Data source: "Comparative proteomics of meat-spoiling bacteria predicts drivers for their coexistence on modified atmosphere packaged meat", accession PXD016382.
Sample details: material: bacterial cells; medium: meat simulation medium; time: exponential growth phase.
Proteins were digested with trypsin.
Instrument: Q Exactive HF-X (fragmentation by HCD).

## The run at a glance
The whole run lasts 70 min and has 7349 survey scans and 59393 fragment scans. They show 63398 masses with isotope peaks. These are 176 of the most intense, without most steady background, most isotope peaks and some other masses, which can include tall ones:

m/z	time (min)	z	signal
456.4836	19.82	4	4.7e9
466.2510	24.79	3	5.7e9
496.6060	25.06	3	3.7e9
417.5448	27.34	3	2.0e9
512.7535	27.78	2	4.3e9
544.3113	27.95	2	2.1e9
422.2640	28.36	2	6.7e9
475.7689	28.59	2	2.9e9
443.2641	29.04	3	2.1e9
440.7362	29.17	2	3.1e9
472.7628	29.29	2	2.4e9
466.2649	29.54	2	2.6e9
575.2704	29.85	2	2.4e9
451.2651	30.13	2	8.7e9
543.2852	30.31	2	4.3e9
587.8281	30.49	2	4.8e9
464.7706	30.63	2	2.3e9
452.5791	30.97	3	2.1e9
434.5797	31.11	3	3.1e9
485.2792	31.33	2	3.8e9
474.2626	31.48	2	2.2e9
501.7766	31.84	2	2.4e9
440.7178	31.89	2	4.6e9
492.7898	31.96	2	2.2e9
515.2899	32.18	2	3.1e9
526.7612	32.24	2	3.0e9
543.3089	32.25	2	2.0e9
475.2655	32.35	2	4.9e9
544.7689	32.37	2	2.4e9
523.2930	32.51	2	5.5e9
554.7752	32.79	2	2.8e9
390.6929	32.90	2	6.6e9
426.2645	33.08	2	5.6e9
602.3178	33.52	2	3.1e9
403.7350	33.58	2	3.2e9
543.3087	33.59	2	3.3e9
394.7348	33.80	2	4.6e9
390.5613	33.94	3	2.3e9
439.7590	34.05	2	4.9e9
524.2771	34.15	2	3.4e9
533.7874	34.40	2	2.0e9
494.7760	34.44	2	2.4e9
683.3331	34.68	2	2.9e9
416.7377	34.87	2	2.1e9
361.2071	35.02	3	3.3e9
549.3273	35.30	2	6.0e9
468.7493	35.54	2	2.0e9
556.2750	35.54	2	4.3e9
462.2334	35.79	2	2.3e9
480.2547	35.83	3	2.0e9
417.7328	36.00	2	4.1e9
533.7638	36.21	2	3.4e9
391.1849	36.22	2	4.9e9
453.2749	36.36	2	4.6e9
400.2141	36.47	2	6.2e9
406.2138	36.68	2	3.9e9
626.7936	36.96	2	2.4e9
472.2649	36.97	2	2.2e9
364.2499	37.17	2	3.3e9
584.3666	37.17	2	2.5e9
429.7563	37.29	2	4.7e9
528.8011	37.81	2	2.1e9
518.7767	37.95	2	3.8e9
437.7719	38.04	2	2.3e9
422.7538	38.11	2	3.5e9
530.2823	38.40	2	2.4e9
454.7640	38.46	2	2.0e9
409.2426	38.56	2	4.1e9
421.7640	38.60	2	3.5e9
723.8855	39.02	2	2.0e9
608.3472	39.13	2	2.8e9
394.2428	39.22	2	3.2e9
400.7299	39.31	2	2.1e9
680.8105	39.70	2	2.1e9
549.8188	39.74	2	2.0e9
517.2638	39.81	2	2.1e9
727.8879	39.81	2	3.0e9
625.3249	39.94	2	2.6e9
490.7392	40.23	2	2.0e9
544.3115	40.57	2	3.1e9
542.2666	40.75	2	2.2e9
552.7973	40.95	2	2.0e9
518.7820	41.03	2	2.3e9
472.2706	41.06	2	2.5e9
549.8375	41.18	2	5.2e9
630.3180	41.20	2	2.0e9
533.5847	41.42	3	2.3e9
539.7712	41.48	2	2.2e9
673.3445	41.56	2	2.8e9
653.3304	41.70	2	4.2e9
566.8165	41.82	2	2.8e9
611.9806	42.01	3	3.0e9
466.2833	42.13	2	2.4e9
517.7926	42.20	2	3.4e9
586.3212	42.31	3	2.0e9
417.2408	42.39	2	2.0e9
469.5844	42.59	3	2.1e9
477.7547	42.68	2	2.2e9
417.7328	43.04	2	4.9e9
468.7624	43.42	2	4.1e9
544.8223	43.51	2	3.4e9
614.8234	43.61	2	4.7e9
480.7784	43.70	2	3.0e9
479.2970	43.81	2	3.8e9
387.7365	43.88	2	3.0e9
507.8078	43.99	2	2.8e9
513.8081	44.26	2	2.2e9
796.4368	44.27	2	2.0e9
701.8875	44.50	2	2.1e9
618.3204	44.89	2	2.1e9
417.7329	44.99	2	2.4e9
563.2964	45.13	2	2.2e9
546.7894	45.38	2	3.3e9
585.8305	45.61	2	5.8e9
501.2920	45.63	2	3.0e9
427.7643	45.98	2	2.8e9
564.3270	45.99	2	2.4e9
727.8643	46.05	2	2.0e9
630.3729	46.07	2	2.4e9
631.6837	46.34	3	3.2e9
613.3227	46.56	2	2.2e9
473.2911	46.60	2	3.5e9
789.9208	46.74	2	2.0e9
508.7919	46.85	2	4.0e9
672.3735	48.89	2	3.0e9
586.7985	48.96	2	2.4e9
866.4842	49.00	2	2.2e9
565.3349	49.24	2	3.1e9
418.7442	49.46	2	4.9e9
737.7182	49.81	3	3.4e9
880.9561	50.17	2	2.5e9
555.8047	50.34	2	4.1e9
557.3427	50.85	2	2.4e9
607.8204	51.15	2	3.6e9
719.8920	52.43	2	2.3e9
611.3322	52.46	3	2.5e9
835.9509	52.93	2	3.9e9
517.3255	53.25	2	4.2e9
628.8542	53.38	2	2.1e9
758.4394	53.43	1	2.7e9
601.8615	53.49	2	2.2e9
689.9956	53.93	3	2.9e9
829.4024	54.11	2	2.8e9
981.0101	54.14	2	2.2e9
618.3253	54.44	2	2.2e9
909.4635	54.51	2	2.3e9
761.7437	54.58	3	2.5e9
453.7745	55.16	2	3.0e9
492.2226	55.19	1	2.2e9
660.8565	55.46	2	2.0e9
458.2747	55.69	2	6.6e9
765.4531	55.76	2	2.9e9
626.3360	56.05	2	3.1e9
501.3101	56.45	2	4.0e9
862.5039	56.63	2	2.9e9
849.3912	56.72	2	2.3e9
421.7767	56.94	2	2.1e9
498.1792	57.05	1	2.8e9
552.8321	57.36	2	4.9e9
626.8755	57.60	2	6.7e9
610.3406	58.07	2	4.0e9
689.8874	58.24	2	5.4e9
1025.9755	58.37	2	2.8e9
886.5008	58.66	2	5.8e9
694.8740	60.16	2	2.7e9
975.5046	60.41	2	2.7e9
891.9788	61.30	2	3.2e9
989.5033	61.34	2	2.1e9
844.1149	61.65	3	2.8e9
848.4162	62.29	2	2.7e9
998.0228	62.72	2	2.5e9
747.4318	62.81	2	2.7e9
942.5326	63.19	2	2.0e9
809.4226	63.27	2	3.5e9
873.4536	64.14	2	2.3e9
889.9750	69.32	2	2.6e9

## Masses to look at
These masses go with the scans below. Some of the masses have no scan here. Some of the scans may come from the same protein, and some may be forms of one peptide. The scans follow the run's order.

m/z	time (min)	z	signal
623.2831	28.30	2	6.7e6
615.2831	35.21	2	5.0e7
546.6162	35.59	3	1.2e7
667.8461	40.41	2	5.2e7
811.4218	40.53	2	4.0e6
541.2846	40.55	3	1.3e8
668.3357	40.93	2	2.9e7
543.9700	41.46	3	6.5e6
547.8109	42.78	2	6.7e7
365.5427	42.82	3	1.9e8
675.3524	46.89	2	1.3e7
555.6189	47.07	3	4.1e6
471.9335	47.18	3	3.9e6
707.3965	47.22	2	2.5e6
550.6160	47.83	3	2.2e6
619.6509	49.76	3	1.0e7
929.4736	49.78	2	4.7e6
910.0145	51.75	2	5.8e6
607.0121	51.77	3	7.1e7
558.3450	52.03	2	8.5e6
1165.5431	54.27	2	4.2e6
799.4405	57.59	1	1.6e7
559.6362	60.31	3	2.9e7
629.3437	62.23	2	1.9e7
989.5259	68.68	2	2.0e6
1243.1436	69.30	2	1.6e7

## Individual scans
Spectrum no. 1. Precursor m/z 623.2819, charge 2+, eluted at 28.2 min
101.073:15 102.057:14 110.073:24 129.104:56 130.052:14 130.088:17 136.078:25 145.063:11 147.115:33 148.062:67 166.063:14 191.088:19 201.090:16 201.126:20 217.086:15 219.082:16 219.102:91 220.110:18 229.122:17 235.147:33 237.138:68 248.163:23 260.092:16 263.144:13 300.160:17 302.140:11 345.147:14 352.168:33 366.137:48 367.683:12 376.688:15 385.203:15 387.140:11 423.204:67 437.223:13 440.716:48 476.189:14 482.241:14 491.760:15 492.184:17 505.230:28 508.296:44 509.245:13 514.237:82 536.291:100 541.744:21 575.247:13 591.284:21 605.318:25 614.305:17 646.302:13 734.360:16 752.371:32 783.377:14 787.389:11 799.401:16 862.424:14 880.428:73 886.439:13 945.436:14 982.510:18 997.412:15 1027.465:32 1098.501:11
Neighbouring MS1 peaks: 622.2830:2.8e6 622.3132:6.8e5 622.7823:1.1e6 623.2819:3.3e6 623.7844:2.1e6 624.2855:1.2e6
Peak assignments: 148.062 [y1]; 219.102 [y2]; 366.137 [y3]; 237.138 [b2]; 352.168 [b3]; 423.204 [b4]; 536.291 [b5]; 752.371 [b7]; 376.688 [b7++]; 880.428 [b8]; 440.716 [b8++]; 1027.465 [b9]; 514.237 [b9++]; 1098.501 [b10]; 130.052 [y1-H2O]; 201.090 [y2-H2O]; 302.140 [y3-CH4SO]; 476.189 [y4-H2O]; 945.436 [y9-CH4SO]; 605.318 [b6-H2O]; 734.360 [b7-H2O]; 367.683 [b7-H2O++]; 862.424 [b8-H2O]; 505.230 [b9-H2O++]; 508.296 [a5]; 591.284 [precursor-CH4SO++]; 191.088 [int M[+15.9949]A-CO]; 201.126 [int IS]; 217.086 [int SE]; 219.082 [int M[+15.9949]A]; 300.160 [int DAI]; 345.147 [int SEQ]; 437.223 [int HDAI]; 492.184 [int SEQM[+15.9949]]; 101.073 [imm Q]; 102.057 [imm E]; 110.073 [imm H]
Candidate: VHDAISEQM[+15.9949]AE
Conf.: 99%
From: LCP family protein (KIJ12_02050, A0A9Q3XSE9)

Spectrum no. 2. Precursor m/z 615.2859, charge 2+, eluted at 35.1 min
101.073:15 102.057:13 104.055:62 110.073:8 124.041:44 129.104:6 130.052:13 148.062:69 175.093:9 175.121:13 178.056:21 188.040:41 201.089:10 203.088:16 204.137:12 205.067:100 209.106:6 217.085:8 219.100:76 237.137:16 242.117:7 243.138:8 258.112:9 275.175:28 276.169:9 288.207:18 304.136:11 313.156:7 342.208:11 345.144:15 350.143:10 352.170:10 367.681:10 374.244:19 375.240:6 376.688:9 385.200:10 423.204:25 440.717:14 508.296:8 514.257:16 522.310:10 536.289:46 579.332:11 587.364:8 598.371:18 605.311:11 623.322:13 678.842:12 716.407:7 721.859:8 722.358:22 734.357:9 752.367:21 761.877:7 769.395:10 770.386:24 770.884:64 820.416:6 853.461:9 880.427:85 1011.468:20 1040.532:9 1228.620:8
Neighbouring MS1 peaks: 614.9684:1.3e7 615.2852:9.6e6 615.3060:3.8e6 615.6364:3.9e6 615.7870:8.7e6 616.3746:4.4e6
Relative to scan 1, this peptide measures about 15.99 Da lighter. Shared peaks include scan 1's b4, b5, b7, b7++, b8, b8++, y1 and y2. Shifted by that mass: that scan's b9 to 1011.468, y3 to 350.143.
Peak assignments: 148.062 [y1]; 219.100 [y2]; 350.143 [y3]; 237.137 [b2]; 352.170 [b3]; 423.204 [b4]; 536.289 [b5]; 623.322 [b6]; 752.367 [b7]; 376.688 [b7++]; 880.427 [b8]; 440.717 [b8++]; 1011.468 [b9]; 130.052 [y1-H2O]; 201.089 [y2-H2O]; 605.311 [b6-H2O]; 734.357 [b7-H2O]; 367.681 [b7-H2O++]; 508.296 [a5]; 175.093 [int MA-CO]; 203.088 [int MA]; 217.085 [int SE]; 258.112 [int EQ]; 345.144 [int SEQ]; 101.073 [imm Q]; 102.057 [imm E]; 104.055 [imm M]; 110.073 [imm H]
Candidate: VHDAISEQMAE
Conf.: 99%
From: LCP family protein (KIJ12_02050, A0A9Q3XSE9)

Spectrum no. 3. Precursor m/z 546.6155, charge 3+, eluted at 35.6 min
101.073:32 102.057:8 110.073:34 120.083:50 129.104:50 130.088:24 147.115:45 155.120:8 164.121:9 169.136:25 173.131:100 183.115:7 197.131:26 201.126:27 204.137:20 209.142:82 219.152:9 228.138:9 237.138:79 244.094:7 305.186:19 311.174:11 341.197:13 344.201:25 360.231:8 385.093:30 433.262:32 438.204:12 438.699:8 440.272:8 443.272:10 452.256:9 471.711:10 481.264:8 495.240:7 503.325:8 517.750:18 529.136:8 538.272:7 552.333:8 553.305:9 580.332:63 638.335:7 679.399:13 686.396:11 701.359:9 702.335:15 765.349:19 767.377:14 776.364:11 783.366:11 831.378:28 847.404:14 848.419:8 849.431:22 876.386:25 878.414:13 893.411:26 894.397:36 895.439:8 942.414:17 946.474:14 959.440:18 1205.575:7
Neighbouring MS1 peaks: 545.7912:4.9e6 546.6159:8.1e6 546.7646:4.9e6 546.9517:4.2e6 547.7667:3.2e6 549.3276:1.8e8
Peak assignments: 147.115 [y1]; 341.197 [y3]; 440.272 [y4]; 702.335 [y6]; 831.378 [y7]; 959.440 [y8]; 1205.575 [y10]; 701.359 [y12++]; 237.138 [b2]; 433.262 [b4]; 580.332 [b5]; 679.399 [b6]; 129.104 [y1-H2O]; 130.088 [y1-NH3]; 638.335 [y6-CH4SO]; 767.377 [y7-CH4SO]; 895.439 [y8-CH4SO]; 942.414 [y8-NH3]; 471.711 [y8-NH3++]; 209.142 [a2]; 552.333 [a5]; 169.136 [int VP-CO]; 197.131 [int VP]; 228.138 [int VQ]; 344.201 [int PVF]; 443.272 [int VPVF]; 101.073 [imm Q]; 102.057 [imm E]; 110.073 [imm H]; 120.083 [imm F]
Candidate: HVPVFVQEDM[+15.9949]VGHK
Conf.: 99%
From: Small ribosomal subunit protein uS19 (rpsS, A0A9Q3SW90)

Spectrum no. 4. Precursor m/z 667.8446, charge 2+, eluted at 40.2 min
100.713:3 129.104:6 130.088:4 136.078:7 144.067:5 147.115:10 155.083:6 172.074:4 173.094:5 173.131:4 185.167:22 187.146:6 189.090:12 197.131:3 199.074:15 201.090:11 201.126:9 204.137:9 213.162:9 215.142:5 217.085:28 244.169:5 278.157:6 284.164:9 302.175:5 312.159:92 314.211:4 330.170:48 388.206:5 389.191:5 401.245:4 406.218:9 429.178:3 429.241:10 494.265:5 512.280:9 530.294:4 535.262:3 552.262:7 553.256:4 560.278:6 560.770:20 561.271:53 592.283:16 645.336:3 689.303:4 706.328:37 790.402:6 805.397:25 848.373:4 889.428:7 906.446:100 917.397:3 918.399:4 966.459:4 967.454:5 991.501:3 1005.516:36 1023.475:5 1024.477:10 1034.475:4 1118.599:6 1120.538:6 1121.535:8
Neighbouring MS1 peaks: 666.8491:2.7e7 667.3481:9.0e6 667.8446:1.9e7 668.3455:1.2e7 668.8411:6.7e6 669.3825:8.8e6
Peak assignments: 147.115 [y1]; 278.157 [y2]; 406.218 [y3]; 535.262 [y4]; 592.283 [y5]; 706.328 [y6]; 805.397 [y7]; 906.446 [y8]; 1005.516 [y9]; 1118.599 [y10]; 217.085 [b2]; 330.170 [b3]; 429.241 [b4]; 530.294 [b5]; 129.104 [y1-H2O]; 130.088 [y1-NH3]; 388.206 [y3-H2O]; 389.191 [y3-NH3]; 689.303 [y6-NH3]; 889.428 [y8-NH3]; 199.074 [b2-H2O]; 312.159 [b3-H2O]; 512.280 [b5-H2O]; 189.090 [a2]; 302.175 [a3]; 401.245 [a4]; 172.074 [int NG]; 173.131 [int VT-CO]; 185.167 [int LV-CO]; 187.146 [int TL-CO]; 197.131 [int TL-H2O]; 201.126 [int VT]; 213.162 [int LV]; 215.142 [int TL]; 314.211 [int TLV]; 429.178 [int NGEQ]
Candidate: DTLVTVNGEQMK
Conf.: 99%
From: LCP family protein (KIJ12_02050, A0A9Q3XSE9)

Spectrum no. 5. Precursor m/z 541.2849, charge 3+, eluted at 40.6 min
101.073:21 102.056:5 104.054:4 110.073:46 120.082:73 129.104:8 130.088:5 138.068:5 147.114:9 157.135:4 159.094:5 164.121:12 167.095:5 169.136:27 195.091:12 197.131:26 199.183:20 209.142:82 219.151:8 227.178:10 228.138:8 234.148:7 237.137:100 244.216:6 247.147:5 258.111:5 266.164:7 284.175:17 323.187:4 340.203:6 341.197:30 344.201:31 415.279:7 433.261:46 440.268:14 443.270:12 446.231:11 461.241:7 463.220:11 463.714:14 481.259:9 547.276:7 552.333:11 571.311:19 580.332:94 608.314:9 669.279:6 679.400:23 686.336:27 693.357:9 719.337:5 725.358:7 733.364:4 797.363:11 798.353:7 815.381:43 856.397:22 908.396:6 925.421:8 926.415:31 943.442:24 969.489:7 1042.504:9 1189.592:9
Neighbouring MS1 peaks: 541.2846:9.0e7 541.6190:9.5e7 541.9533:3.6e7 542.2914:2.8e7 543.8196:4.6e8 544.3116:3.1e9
Compared with scan 3, the neutral mass is about 15.99 Da lighter. The peaks in common include that scan's b2, b4, b5, b6, y1, y3 and y4. Shifted by that mass, divided by the ion's charge: scan 3's y6 to 686.336, y7 to 815.381, y8 to 943.442, y10 to 1189.592, y12++ to 693.357.
Peak assignments: 147.114 [y1]; 284.175 [y2]; 341.197 [y3]; 440.268 [y4]; 571.311 [y5]; 686.336 [y6]; 815.381 [y7]; 943.442 [y8]; 1042.504 [y9]; 1189.592 [y10]; 693.357 [y12++]; 237.137 [b2]; 433.261 [b4]; 580.332 [b5]; 679.400 [b6]; 340.203 [b6++]; 129.104 [y1-H2O]; 130.088 [y1-NH3]; 266.164 [y2-H2O]; 323.187 [y3-H2O]; 798.353 [y7-NH3]; 926.415 [y8-NH3]; 463.220 [y8-H2O++]; 463.714 [y8-NH3++]; 209.142 [a2]; 552.333 [a5]; 167.095 [int GH-CO]; 169.136 [int VP-CO]; 195.091 [int GH]; 197.131 [int VP]; 219.151 [int VF-CO]; 228.138 [int VQ]; 247.147 [int VF]; 258.111 [int QE]; 344.201 [int PVF]; 443.270 [int VPVF]; 101.073 [imm Q]; 102.056 [imm E]; 104.054 [imm M]; 110.073 [imm H]; 120.082 [imm F]
Candidate: HVPVFVQEDMVGHK
Conf.: 99%
From: Small ribosomal subunit protein uS19 (rpsS, A0A9Q3SW90)

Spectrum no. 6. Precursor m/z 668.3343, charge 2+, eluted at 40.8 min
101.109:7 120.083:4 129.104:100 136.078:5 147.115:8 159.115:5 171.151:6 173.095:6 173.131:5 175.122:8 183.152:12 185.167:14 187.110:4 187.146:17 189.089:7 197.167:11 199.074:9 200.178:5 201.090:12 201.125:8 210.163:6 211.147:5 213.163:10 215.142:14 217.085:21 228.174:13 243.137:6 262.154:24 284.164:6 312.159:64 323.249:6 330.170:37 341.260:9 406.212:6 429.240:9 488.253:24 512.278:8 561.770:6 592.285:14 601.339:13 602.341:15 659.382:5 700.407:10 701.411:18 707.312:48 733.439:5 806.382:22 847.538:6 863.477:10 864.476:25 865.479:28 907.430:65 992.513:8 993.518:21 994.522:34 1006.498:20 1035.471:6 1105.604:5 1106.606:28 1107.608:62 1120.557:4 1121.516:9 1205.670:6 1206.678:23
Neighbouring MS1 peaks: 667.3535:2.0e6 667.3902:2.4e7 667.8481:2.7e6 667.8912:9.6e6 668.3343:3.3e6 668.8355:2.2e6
Relative to scan 4, the neutral mass is about 0.98 Da heavier. The peaks in common include that scan's b2, b3, b4, y1 and y5. Shifted by that mass: that scan's y6 to 707.312, y7 to 806.382, y8 to 907.430, y9 to 1006.498.
Peak assignments: 147.115 [y1]; 592.285 [y5]; 707.312 [y6]; 806.382 [y7]; 907.430 [y8]; 1006.498 [y9]; 217.085 [b2]; 330.170 [b3]; 429.240 [b4]; 129.104 [y1-H2O]; 199.074 [b2-H2O]; 312.159 [b3-H2O]; 512.278 [b5-H2O]; 189.089 [a2]; 101.109 [imm K]
Candidate: DTLVTVN[+0.9840]GEQMK
Conf.: 99%
From: LCP family protein (KIJ12_02050, A0A9Q3XSE9)

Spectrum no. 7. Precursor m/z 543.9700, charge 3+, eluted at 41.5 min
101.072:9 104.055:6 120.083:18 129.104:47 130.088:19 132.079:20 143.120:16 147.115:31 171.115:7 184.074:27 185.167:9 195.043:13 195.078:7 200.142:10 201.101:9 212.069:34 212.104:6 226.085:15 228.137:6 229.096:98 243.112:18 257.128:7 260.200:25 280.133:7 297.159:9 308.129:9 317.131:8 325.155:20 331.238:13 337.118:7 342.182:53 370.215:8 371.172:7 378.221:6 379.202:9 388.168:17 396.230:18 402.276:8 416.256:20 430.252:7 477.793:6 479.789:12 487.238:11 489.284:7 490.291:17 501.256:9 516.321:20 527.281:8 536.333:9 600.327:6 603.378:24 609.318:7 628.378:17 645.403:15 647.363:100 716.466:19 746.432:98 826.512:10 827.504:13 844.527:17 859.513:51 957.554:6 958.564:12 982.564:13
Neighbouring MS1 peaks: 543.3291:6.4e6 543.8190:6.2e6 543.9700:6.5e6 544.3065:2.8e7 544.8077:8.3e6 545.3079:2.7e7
Peak assignments: 147.115 [y1]; 416.256 [y4]; 645.403 [y6]; 859.513 [y8]; 430.252 [y8++]; 958.564 [y9]; 479.789 [y9++]; 536.333 [y10++]; 212.104 [b2]; 129.104 [y1-H2O]; 130.088 [y1-NH3]; 628.378 [y6-NH3]; 195.078 [b2-NH3]; 104.055 [imm M]
Candidate: NPNTMLVDVTKPATK at M+1
Conf.: 90%
From: ATP-binding protein (KIJ12_05355, A0A9Q3SYV5)

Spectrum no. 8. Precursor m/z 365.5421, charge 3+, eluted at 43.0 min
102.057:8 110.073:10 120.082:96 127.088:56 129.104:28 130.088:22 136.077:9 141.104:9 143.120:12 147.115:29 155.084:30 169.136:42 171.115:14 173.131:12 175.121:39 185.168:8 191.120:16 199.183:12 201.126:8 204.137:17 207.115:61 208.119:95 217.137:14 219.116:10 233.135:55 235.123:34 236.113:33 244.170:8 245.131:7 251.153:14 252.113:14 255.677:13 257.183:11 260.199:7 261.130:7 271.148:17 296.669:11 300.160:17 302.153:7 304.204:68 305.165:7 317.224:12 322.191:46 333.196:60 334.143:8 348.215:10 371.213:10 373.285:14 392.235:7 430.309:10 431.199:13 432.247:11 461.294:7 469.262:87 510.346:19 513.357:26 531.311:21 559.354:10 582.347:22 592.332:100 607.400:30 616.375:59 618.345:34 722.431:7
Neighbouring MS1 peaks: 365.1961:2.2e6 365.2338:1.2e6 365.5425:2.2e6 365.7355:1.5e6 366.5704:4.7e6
Peak assignments: 147.115 [y1]; 260.199 [y2]; 373.285 [y3]; 510.346 [y4]; 255.677 [y4++]; 607.400 [y5]; 304.204 [y5++]; 722.431 [y6]; 155.084 [b2]; 302.153 [b3]; 129.104 [y1-H2O]; 130.088 [y1-NH3]; 127.088 [a2]; 334.143 [int FAD]; 431.199 [int PFAD]; 461.294 [int PHLL]; 110.073 [imm H]; 120.082 [imm F]
Candidate: GPFADPHLLK
Conf.: 99%
From: Small ribosomal subunit protein uS19 (rpsS, A0A9Q3SW90)
Probably mixed in: LGELLGK (2+, m/z 365.23): 171.115 [b2]; 204.137 [y2]; 300.160 [b3]; 317.224 [y3]; 430.309 [y4]; 559.354 [y5]; 616.375 [y6]

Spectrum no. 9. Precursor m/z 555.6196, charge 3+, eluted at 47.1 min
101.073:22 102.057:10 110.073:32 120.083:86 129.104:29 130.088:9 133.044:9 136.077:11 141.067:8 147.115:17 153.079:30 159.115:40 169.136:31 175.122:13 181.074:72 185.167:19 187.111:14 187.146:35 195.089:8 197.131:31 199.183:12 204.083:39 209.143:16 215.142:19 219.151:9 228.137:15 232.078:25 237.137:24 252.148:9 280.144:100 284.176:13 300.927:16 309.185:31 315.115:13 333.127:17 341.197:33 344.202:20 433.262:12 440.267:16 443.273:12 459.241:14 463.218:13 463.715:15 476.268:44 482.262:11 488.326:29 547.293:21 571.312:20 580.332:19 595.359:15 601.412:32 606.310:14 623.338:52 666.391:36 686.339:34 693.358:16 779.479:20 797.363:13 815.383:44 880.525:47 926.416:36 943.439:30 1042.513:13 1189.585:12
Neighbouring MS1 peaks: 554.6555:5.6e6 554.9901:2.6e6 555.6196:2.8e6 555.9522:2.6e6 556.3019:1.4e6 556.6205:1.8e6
Against scan 5, this peptide measures about 43.00 Da heavier. Shared peaks include scan 5's y4, y5, y6, y7, y8, y9, y10 and y12++. Shifted by that mass: scan 5's b2 to 280.144, b4 to 476.268, b5 to 623.338.
Peak assignments: 147.115 [y1]; 284.176 [y2]; 341.197 [y3]; 440.267 [y4]; 571.312 [y5]; 686.339 [y6]; 815.383 [y7]; 943.439 [y8]; 1042.513 [y9]; 1189.585 [y10]; 693.358 [y12++]; 181.074 [b1]; 280.144 [b2]; 476.268 [b4]; 623.338 [b5]; 129.104 [y1-H2O]; 130.088 [y1-NH3]; 926.416 [y8-NH3]; 463.218 [y8-H2O++]; 463.715 [y8-NH3++]; 153.079 [a1]; 252.148 [a2]; 169.136 [int VP-CO]; 195.089 [int GH]; 197.131 [int VP]; 228.137 [int VQ]; 344.202 [int PVF]; 443.273 [int VPVF]; 101.073 [imm Q]; 102.057 [imm E]; 110.073 [imm H]; 120.083 [imm F]
Candidate: [+43.0058]-HVPVFVQEDMVGHK
Conf.: 90%
From: Small ribosomal subunit protein uS19 (rpsS, A0A9Q3SW90)

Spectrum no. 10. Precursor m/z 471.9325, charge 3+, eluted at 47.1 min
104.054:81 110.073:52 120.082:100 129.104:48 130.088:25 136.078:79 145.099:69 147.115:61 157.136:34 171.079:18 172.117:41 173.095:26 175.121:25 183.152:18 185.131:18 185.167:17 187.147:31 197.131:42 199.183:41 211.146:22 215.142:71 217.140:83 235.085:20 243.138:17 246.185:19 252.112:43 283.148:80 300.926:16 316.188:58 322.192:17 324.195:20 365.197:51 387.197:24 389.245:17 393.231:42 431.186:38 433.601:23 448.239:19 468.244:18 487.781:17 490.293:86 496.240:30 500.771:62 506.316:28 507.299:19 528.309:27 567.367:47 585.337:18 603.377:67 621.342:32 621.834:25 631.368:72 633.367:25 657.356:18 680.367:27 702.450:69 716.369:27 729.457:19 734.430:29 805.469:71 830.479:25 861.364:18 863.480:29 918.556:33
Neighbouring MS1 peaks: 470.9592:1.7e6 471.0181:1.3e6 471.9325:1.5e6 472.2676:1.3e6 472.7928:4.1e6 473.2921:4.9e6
Peak assignments: 147.115 [y1]; 246.185 [y2]; 197.131 [y3++]; 507.299 [y4]; 621.342 [y5]; 734.430 [y6]; 805.469 [y7]; 918.556 [y8]; 528.309 [y9++]; 585.337 [y10++]; 496.240 [b4]; 680.367 [b6]; 129.104 [y1-H2O]; 130.088 [y1-NH3]; 633.367 [y11-NH3++]; 217.140 [a2]; 468.244 [a4]; 322.192 [int HIA]; 365.197 [int INH]; 104.054 [imm M]; 110.073 [imm H]; 120.082 [imm F]
Candidate: MINHIALNNFVK
Conf.: 99%
From: ATP-binding protein (KIJ12_05355, A0A9Q3SYV5)
Probably mixed in: EIVLTLEK (2+, m/z 472.79): 243.138 [b2]; 389.245 [y3]; 490.293 [y4]; 603.377 [y5]; 702.450 [y6]

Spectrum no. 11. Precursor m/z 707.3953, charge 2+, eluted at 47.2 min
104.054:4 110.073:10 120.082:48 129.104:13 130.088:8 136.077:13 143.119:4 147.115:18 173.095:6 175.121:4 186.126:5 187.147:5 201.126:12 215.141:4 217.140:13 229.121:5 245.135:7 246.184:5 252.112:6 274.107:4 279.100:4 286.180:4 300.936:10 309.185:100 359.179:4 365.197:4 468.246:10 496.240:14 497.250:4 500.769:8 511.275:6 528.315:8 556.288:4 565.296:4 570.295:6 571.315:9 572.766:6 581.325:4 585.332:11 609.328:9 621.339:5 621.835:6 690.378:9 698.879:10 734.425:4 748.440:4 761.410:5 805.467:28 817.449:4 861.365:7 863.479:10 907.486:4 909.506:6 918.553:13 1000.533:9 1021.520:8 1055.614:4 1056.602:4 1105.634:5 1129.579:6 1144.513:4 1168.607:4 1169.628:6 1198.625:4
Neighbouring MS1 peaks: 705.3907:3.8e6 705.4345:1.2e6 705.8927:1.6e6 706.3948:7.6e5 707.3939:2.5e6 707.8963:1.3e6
The same neutral mass as scan 10, at another charge and at about the same time. The peaks in common include that scan's y1, y2, y5, y6, y7, y8, y9++ and y10++.
Peak assignments: 147.115 [y1]; 246.184 [y2]; 621.339 [y5]; 734.425 [y6]; 805.467 [y7]; 918.553 [y8]; 1055.614 [y9]; 528.315 [y9++]; 585.332 [y10++]; 245.135 [b2]; 359.179 [b3]; 496.240 [b4]; 609.328 [b5]; 907.486 [b8]; 511.275 [b9++]; 1168.607 [b10]; 129.104 [y1-H2O]; 130.088 [y1-NH3]; 217.140 [a2]; 468.246 [a4]; 698.879 [precursor-NH3++]; 252.112 [int NH]; 365.197 [int INH]; 104.054 [imm M]; 110.073 [imm H]; 120.082 [imm F]
Candidate: MINHIALNNFVK
Conf.: 99%
From: ATP-binding protein (KIJ12_05355, A0A9Q3SYV5)
Probably mixed in: TAIEHDELLAFR (2+, m/z 707.88): 173.095 [b2]; 175.121 [y1]; 286.180 [b3]; 748.440 [y6]; 1000.533 [y8]; 1129.579 [y9]

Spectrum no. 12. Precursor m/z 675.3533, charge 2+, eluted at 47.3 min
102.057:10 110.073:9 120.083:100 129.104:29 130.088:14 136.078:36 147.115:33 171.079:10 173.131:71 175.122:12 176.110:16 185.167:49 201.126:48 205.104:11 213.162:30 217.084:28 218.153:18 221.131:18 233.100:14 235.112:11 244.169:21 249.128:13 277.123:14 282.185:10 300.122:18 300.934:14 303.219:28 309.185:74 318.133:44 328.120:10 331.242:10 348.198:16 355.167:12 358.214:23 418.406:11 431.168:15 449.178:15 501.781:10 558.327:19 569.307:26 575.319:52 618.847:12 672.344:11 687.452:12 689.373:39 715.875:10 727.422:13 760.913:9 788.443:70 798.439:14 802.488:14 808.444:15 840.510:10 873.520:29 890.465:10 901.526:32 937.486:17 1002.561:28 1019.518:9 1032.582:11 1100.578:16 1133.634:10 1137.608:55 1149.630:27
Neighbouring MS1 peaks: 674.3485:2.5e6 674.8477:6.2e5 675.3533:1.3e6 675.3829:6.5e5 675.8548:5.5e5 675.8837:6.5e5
Peak assignments: 147.115 [y1]; 244.169 [y2]; 358.214 [y3]; 558.327 [y5]; 689.373 [y6]; 788.443 [y7]; 901.526 [y8]; 1032.582 [y9]; 1133.634 [y10]; 217.084 [b2]; 318.133 [b3]; 449.178 [b4]; 129.104 [y1-H2O]; 130.088 [y1-NH3]; 672.344 [y6-NH3]; 300.122 [b3-H2O]; 431.168 [b4-H2O]
Candidate: TDTMIVMTVNPK
Conf.: 99%
From: LCP family protein (KIJ12_02050, A0A9Q3XSE9)

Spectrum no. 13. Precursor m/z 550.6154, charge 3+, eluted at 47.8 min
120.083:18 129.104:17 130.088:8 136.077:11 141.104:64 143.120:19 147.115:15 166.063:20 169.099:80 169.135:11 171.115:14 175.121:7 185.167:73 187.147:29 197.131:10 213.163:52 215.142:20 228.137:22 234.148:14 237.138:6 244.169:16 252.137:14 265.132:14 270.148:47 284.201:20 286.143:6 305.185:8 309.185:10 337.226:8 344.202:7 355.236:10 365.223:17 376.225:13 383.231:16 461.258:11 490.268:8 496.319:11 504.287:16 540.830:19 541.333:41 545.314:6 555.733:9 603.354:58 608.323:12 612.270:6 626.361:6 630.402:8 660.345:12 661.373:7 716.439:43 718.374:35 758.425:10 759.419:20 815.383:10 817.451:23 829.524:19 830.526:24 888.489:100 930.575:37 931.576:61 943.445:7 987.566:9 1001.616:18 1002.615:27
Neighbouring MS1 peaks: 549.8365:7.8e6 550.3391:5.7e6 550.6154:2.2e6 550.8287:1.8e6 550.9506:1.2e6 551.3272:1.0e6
Peak assignments: 147.115 [y1]; 815.383 [y7]; 943.445 [y8]; 166.063 [b1]; 265.132 [b2]; 461.258 [b4]; 608.323 [b5]; 129.104 [y1-H2O]; 130.088 [y1-NH3]; 817.451 [b7-H2O]; 237.138 [a2]; 120.083 [imm F]
Candidate: [+27.9949]-HVPVFVQEDMVGHK
Conf.: 40%
From: Small ribosomal subunit protein uS19 (rpsS, A0A9Q3SW90), if the peptide is right

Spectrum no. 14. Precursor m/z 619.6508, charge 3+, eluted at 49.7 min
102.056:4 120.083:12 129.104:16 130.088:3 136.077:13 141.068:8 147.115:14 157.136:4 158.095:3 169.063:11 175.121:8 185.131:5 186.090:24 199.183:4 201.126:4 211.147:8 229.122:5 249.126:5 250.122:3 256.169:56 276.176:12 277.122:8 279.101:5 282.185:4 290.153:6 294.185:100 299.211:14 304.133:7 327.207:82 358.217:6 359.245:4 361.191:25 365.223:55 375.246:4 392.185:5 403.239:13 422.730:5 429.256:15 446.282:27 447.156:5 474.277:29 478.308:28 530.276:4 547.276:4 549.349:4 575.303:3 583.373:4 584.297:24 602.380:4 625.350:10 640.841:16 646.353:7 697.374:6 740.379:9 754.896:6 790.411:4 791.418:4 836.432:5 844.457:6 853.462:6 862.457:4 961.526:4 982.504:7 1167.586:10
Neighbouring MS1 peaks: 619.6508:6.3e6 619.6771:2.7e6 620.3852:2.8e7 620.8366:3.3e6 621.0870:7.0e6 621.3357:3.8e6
Peak assignments: 175.121 [y1]; 359.245 [y3]; 625.350 [y5]; 740.379 [y6]; 853.462 [y7]; 982.504 [y8]; 1167.586 [y10]; 584.297 [y10++]; 640.841 [y11++]; 754.896 [y13++]; 836.432 [y14++]; 186.090 [b2]; 547.276 [y9-NH3++]; 169.063 [b2-NH3]; 447.156 [b4-NH3]; 158.095 [a2]; 392.185 [int YDL]; 102.056 [imm E]; 136.077 [imm Y]
Candidate: ANYDLLGQEIDHEAIR
Conf.: 99%
From: ATP-binding protein (KIJ12_05355, A0A9Q3SYV5)

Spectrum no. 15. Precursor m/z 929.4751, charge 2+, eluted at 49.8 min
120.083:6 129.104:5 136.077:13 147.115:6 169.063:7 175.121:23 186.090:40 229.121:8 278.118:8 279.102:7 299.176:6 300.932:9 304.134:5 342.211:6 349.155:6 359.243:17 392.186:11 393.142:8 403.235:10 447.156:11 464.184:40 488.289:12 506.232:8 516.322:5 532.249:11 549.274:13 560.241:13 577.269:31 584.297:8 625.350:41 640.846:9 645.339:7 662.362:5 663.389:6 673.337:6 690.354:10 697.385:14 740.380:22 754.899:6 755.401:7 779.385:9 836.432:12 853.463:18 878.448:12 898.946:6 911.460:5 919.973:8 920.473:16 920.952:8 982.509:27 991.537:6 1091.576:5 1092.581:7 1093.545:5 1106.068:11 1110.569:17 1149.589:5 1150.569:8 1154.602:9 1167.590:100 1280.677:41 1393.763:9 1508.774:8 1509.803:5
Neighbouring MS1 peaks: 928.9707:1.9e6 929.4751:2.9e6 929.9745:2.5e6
Peak assignments: 175.121 [y1]; 359.243 [y3]; 488.289 [y4]; 625.350 [y5]; 740.380 [y6]; 853.463 [y7]; 982.509 [y8]; 1110.569 [y9]; 1167.590 [y10]; 584.297 [y10++]; 1280.677 [y11]; 640.846 [y11++]; 1393.763 [y12]; 697.385 [y12++]; 754.899 [y13++]; 836.432 [y14++]; 186.090 [b2]; 349.155 [b3]; 464.184 [b4]; 577.269 [b5]; 690.354 [b6]; 1093.545 [y9-NH3]; 1149.589 [y10-H2O]; 1150.569 [y10-NH3]; 169.063 [b2-NH3]; 447.156 [b4-NH3]; 560.241 [b5-NH3]; 549.274 [a5]; 662.362 [a6]; 919.973 [precursor-H2O++]; 229.121 [int DL]; 278.118 [int NY]; 279.102 [int YD]; 299.176 [int LGQ]; 392.186 [int YDL]; 393.142 [int NYD]; 506.232 [int NYDL]; 136.077 [imm Y]; 755.401 [y13++ isotope]; 920.473 [precursor-H2O++ isotope]
Candidate: ANYDLLGQEIDHEAIR at M+1
Conf.: 99%
From: ATP-binding protein (KIJ12_05355, A0A9Q3SYV5)

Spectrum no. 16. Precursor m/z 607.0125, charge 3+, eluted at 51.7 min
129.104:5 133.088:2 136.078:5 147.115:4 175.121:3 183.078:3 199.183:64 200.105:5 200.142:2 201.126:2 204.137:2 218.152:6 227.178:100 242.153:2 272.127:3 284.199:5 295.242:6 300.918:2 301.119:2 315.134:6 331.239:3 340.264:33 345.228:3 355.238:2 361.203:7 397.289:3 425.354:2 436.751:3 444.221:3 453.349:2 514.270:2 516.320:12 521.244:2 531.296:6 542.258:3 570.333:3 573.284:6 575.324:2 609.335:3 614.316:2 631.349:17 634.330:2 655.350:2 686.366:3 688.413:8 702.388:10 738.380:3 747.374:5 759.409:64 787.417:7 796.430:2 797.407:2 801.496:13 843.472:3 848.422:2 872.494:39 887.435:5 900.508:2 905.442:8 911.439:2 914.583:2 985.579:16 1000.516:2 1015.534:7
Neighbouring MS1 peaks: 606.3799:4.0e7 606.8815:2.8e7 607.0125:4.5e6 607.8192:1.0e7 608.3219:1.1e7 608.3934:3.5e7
Peak assignments: 175.121 [y1]; 345.228 [y3]; 531.296 [y5]; 747.374 [y7]; 848.422 [y8]; 905.442 [y9]; 575.324 [b5]; 688.413 [b6]; 801.496 [b7]; 914.583 [b8]; 514.270 [y5-NH3]; 887.435 [y9-H2O]; 444.221 [y9-H2O++]; 1000.516 [y10-H2O]; 136.078 [imm Y]
Candidate: KPVSYLLLGTDTGELGR
Conf.: 90%
From: LCP family protein (KIJ12_02050, A0A9Q3XSE9)
Probably mixed in: AKAEGIPEINYLDGMAK (3+, m/z 607.32): 147.115 [y1]; 200.142 [b2]; 218.152 [y2]; 521.244 [y5]; 570.333 [b6]; 634.330 [y6]; 796.430 [b8]; 911.439 [y8]

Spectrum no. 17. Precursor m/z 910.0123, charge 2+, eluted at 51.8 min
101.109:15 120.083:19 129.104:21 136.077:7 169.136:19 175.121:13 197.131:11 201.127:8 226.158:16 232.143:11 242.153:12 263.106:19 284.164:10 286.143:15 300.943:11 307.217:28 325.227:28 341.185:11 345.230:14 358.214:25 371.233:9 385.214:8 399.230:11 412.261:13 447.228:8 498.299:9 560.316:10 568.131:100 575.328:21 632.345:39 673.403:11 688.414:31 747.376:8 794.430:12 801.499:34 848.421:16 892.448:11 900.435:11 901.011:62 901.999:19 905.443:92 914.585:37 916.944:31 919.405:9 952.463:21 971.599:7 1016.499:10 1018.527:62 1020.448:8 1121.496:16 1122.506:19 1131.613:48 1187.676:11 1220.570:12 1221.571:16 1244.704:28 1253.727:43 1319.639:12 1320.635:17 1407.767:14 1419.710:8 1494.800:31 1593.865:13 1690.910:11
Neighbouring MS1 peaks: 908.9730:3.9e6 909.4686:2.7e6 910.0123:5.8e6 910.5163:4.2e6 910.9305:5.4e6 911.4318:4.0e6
The same neutral mass as scan 16, at another charge and at about the same time. Recurring here: scan 16's b6, b7, b8, y1, y3, y7, y8 and y9.
Peak assignments: 175.121 [y1]; 232.143 [y2]; 345.230 [y3]; 632.345 [y6]; 747.376 [y7]; 848.421 [y8]; 905.443 [y9]; 1018.527 [y10]; 1131.613 [y11]; 1244.704 [y12]; 1407.767 [y13]; 1494.800 [y14]; 1593.865 [y15]; 1690.910 [y16]; 226.158 [b2]; 325.227 [b3]; 412.261 [b4]; 575.328 [b5]; 688.414 [b6]; 801.499 [b7]; 914.585 [b8]; 971.599 [b9]; 1187.676 [b11]; 307.217 [b3-H2O]; 101.109 [a1]; 901.011 [precursor-H2O++]; 169.136 [int PV-CO]; 197.131 [int PV]; 284.164 [int PVS]; 447.228 [int PVSY]; 560.316 [int PVSYL]; 673.403 [int PVSYLL]; 136.077 [imm Y]
Candidate: KPVSYLLLGTDTGELGR
Conf.: 99%
From: LCP family protein (KIJ12_02050, A0A9Q3XSE9)

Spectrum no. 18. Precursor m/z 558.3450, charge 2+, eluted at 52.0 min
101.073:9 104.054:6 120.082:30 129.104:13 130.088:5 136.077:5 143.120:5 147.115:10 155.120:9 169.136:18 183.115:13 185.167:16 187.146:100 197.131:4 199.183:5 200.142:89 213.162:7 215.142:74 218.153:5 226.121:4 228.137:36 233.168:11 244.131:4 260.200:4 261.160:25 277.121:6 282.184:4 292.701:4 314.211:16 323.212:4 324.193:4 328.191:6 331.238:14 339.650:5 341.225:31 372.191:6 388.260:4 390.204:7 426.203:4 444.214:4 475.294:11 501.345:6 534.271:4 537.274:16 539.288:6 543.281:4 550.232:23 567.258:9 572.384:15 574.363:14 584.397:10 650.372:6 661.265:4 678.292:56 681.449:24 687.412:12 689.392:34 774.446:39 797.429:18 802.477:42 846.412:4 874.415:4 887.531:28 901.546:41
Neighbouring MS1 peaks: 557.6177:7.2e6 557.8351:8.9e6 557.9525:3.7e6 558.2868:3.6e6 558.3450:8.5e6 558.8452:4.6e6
Peak assignments: 147.115 [y1]; 260.200 [y2]; 388.260 [y3]; 475.294 [y4]; 574.363 [y5]; 689.392 [y6]; 802.477 [y7]; 901.546 [y8]; 215.142 [b2]; 314.211 [b3]; 129.104 [y1-H2O]; 130.088 [y1-NH3]; 197.131 [b2-H2O]; 187.146 [a2]; 328.191 [int VID]; 101.073 [imm Q]
Candidate: TLVIDVSQLK
Conf.: 99%
From: ATP-binding protein (KIJ12_05355, A0A9Q3SYV5)
Probably mixed in: DRYDQPVFLFENK (3+, m/z 557.62): 261.160 [y2]; 390.204 [y3]; 537.274 [y4]; 550.232 [b4]; 678.292 [b5]; 797.429 [y6]; 874.415 [b7]

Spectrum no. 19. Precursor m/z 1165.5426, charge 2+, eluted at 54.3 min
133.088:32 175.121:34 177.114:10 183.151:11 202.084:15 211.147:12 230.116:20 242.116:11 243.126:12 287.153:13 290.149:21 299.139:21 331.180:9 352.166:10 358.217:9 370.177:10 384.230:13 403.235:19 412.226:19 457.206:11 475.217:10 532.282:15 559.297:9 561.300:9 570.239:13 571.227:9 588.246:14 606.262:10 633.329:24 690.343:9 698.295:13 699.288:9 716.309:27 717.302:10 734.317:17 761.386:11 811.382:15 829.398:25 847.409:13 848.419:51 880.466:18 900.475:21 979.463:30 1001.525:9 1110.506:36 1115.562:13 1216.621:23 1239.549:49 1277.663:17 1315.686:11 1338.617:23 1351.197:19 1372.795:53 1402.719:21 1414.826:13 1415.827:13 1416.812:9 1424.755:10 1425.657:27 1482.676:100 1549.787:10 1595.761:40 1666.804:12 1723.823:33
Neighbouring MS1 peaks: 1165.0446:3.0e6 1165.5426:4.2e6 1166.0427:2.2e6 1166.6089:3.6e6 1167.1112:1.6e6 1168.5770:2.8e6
Peak assignments: 175.121 [y1]; 290.149 [y2]; 403.235 [y3]; 532.282 [y4]; 633.329 [y5]; 761.386 [y6]; 848.419 [y7]; 979.463 [y8]; 1110.506 [y9]; 1239.549 [y10]; 1338.617 [y11]; 1425.657 [y12]; 1482.676 [y13]; 1595.761 [y14]; 1666.804 [y15]; 1723.823 [y16]; 475.217 [b5]; 606.262 [b6]; 734.317 [b8]; 847.409 [b9]; 242.116 [b3-H2O]; 370.177 [b4-H2O]; 457.206 [b5-H2O]; 588.246 [b6-H2O]; 716.309 [b8-H2O]; 717.302 [b8-NH3]; 829.398 [b9-H2O]; 230.116 [int TQ]
Candidate: GTTQSMGALGSVEMMSQTEIDR at M+1
Conf.: 99%
From: LCP family protein (KIJ12_02050, A0A9Q3XSE9)

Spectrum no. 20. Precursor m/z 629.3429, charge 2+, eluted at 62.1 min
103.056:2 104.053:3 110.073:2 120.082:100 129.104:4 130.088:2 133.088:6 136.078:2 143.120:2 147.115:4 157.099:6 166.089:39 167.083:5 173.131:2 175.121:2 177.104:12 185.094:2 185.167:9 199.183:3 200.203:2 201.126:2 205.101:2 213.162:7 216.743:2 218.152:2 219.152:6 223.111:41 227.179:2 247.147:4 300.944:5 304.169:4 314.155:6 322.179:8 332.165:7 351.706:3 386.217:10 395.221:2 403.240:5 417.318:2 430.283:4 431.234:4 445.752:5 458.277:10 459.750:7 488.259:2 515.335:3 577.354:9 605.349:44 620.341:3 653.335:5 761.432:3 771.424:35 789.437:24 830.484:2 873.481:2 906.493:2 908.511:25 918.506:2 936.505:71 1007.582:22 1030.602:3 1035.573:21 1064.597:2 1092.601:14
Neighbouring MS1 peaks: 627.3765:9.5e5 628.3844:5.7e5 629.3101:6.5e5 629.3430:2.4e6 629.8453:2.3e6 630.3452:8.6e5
Peak assignments: 166.089 [y1]; 223.111 [y2]; 322.179 [y3]; 653.335 [y6]; 458.277 [b4]; 605.349 [b5]; 351.706 [b6++]; 789.437 [b7]; 395.221 [b7++]; 936.505 [b8]; 1035.573 [b9]; 1092.601 [b10]; 205.101 [y2-H2O]; 304.169 [y3-H2O]; 771.424 [b7-H2O]; 386.217 [b7-H2O++]; 459.750 [b8-H2O++]; 430.283 [a4]; 577.354 [a5]; 908.511 [a8]; 1007.582 [a9]; 1064.597 [a10]; 620.341 [precursor-H2O++]; 129.104 [int VG-CO]; 157.099 [int VG]; 167.083 [int PS-H2O]; 185.094 [int PS]; 219.152 [int FV-CO]; 247.147 [int FV]; 314.155 [int FPS-H2O]; 332.165 [int FPS]; 431.234 [int PSFV]; 488.259 [int PSFVG]; 120.082 [imm F]
Candidate: RSTIFPSFVGF
Conf.: 99%
From: Small ribosomal subunit protein uS19 (rpsS, A0A9Q3SW90)

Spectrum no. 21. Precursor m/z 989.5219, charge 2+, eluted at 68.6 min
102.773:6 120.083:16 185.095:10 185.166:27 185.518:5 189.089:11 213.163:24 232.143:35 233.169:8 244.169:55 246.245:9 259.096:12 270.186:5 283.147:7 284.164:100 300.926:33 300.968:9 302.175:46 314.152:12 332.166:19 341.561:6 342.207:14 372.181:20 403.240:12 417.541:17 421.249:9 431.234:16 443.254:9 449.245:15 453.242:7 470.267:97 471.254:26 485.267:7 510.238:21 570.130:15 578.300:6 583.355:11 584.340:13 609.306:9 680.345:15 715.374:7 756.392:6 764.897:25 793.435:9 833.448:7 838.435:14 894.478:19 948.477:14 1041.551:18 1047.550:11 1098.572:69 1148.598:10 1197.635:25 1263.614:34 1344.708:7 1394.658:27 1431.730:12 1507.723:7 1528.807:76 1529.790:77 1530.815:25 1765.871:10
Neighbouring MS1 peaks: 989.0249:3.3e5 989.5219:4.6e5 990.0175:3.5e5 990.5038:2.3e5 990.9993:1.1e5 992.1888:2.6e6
Peak assignments: 232.143 [y2]; 510.238 [y4]; 609.306 [y5]; 680.345 [y6]; 793.435 [y7]; 894.478 [y8]; 1041.551 [y9]; 1098.572 [y10]; 1197.635 [y11]; 1344.708 [y12]; 1431.730 [y13]; 1528.807 [y14]; 764.897 [y14++]; 838.435 [y15++]; 189.089 [b2]; 302.175 [b3]; 449.245 [b4]; 756.392 [y14-NH3++]; 284.164 [b3-H2O]; 431.234 [b4-H2O]; 421.249 [a4]; 185.095 [int PS]; 314.152 [int FPS-H2O]; 332.166 [int FPS]; 120.083 [imm F]
Candidate: STIFPSFVGFTIAVYDGR at M+1
Conf.: 99%
From: Small ribosomal subunit protein uS19 (rpsS, A0A9Q3SW90)

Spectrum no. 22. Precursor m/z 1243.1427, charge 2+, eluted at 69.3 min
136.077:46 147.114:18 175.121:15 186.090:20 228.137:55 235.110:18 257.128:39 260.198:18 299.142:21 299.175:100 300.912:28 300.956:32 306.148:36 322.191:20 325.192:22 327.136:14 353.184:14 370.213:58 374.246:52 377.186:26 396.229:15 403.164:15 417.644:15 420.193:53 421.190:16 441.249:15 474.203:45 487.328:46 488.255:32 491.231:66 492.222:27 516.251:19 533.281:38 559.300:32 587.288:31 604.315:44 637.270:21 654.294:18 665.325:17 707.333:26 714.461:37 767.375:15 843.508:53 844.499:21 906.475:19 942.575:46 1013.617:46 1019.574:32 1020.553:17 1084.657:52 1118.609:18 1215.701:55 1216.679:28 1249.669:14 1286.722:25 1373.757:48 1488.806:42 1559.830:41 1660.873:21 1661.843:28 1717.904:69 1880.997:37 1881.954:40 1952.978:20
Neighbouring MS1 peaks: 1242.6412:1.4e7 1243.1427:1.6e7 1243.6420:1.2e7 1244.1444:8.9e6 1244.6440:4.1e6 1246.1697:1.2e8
Peak assignments: 147.114 [y1]; 260.198 [y2]; 374.246 [y3]; 487.328 [y4]; 714.461 [y6]; 843.508 [y7]; 942.575 [y8]; 1013.617 [y9]; 1084.657 [y10]; 1215.701 [y11]; 1286.722 [y12]; 1373.757 [y13]; 1488.806 [y14]; 1559.830 [y15]; 1660.873 [y16]; 1717.904 [y17]; 1880.997 [y18]; 228.137 [b2]; 299.175 [b3]; 370.213 [b4]; 533.281 [b5]; 604.315 [b6]; 767.375 [b7]; 353.184 [b4-NH3]; 516.251 [b5-NH3]; 587.288 [b6-NH3]; 186.090 [int NA]; 235.110 [int AY]; 257.128 [int NAA]; 306.148 [int AAY]; 377.186 [int AAYA]; 420.193 [int NAAY]; 136.077 [imm Y]
Candidate: INAAYAYGTADSAMAAVENLLNIK at M+1
Conf.: 90%
From: a variant or close relative of LCP family protein (KIJ12_02050, A0A9Q3XSE9)

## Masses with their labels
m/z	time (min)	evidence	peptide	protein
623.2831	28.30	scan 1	VHDAISEQM[+15.9949]AE	LCP family protein (A0A9Q3XSE9)
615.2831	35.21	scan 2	VHDAISEQMAE	LCP family protein (A0A9Q3XSE9)
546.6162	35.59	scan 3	HVPVFVQEDM[+15.9949]VGHK	rpsS
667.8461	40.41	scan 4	DTLVTVNGEQMK	LCP family protein (A0A9Q3XSE9)
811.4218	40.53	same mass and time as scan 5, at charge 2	HVPVFVQEDMVGHK	rpsS
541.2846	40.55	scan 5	HVPVFVQEDMVGHK	rpsS
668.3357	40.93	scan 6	DTLVTVN[+0.9840]GEQMK	LCP family protein (A0A9Q3XSE9)
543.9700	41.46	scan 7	NPNTMLVDVTKPATK at M+1	ATP-binding protein (A0A9Q3SYV5)
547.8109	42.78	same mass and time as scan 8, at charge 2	GPFADPHLLK	rpsS
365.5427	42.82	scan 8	GPFADPHLLK	rpsS
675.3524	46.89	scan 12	TDTMIVMTVNPK	LCP family protein (A0A9Q3XSE9)
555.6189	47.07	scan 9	[+43.0058]-HVPVFVQEDMVGHK	rpsS
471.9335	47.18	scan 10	MINHIALNNFVK	ATP-binding protein (A0A9Q3SYV5)
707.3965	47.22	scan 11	MINHIALNNFVK	ATP-binding protein (A0A9Q3SYV5)
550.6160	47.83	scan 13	[+27.9949]-HVPVFVQEDMVGHK (only a guess)	rpsS, if the peptide is right
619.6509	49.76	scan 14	ANYDLLGQEIDHEAIR	ATP-binding protein (A0A9Q3SYV5)
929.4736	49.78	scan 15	ANYDLLGQEIDHEAIR at M+1	ATP-binding protein (A0A9Q3SYV5)
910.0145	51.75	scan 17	KPVSYLLLGTDTGELGR	LCP family protein (A0A9Q3XSE9)
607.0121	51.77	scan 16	KPVSYLLLGTDTGELGR	LCP family protein (A0A9Q3XSE9)
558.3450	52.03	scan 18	TLVIDVSQLK	ATP-binding protein (A0A9Q3SYV5)
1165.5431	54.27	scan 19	GTTQSMGALGSVEMMSQTEIDR at M+1	LCP family protein (A0A9Q3XSE9)
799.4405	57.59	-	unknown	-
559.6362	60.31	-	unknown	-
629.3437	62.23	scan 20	RSTIFPSFVGF	rpsS
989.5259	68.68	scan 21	STIFPSFVGFTIAVYDGR at M+1	rpsS
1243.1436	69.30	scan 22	INAAYAYGTADSAMAAVENLLNIK at M+1	a variant or close relative of LCP family protein (A0A9Q3XSE9)

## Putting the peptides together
- Scans 1, 2, 4, 6, 12, 16, 17, 19 and 22: 6 peptides of LCP family protein (KIJ12_02050, A0A9Q3XSE9) or of its close relatives.
- Scans 3, 5, 8, 9, 20 and 21: 4 peptides of Small ribosomal subunit protein uS19 (rpsS, A0A9Q3SW90). These scans cover residues 8-17, 37-55 and 57-70 of its 93 residues. Scan 13 may belong here too.
- Scans 7, 10, 11, 14, 15 and 18: 4 peptides of ATP-binding protein (KIJ12_05355, A0A9Q3SYV5). These scans cover residues 1-12, 177-192, 246-255 and 381-395 of its 404 residues.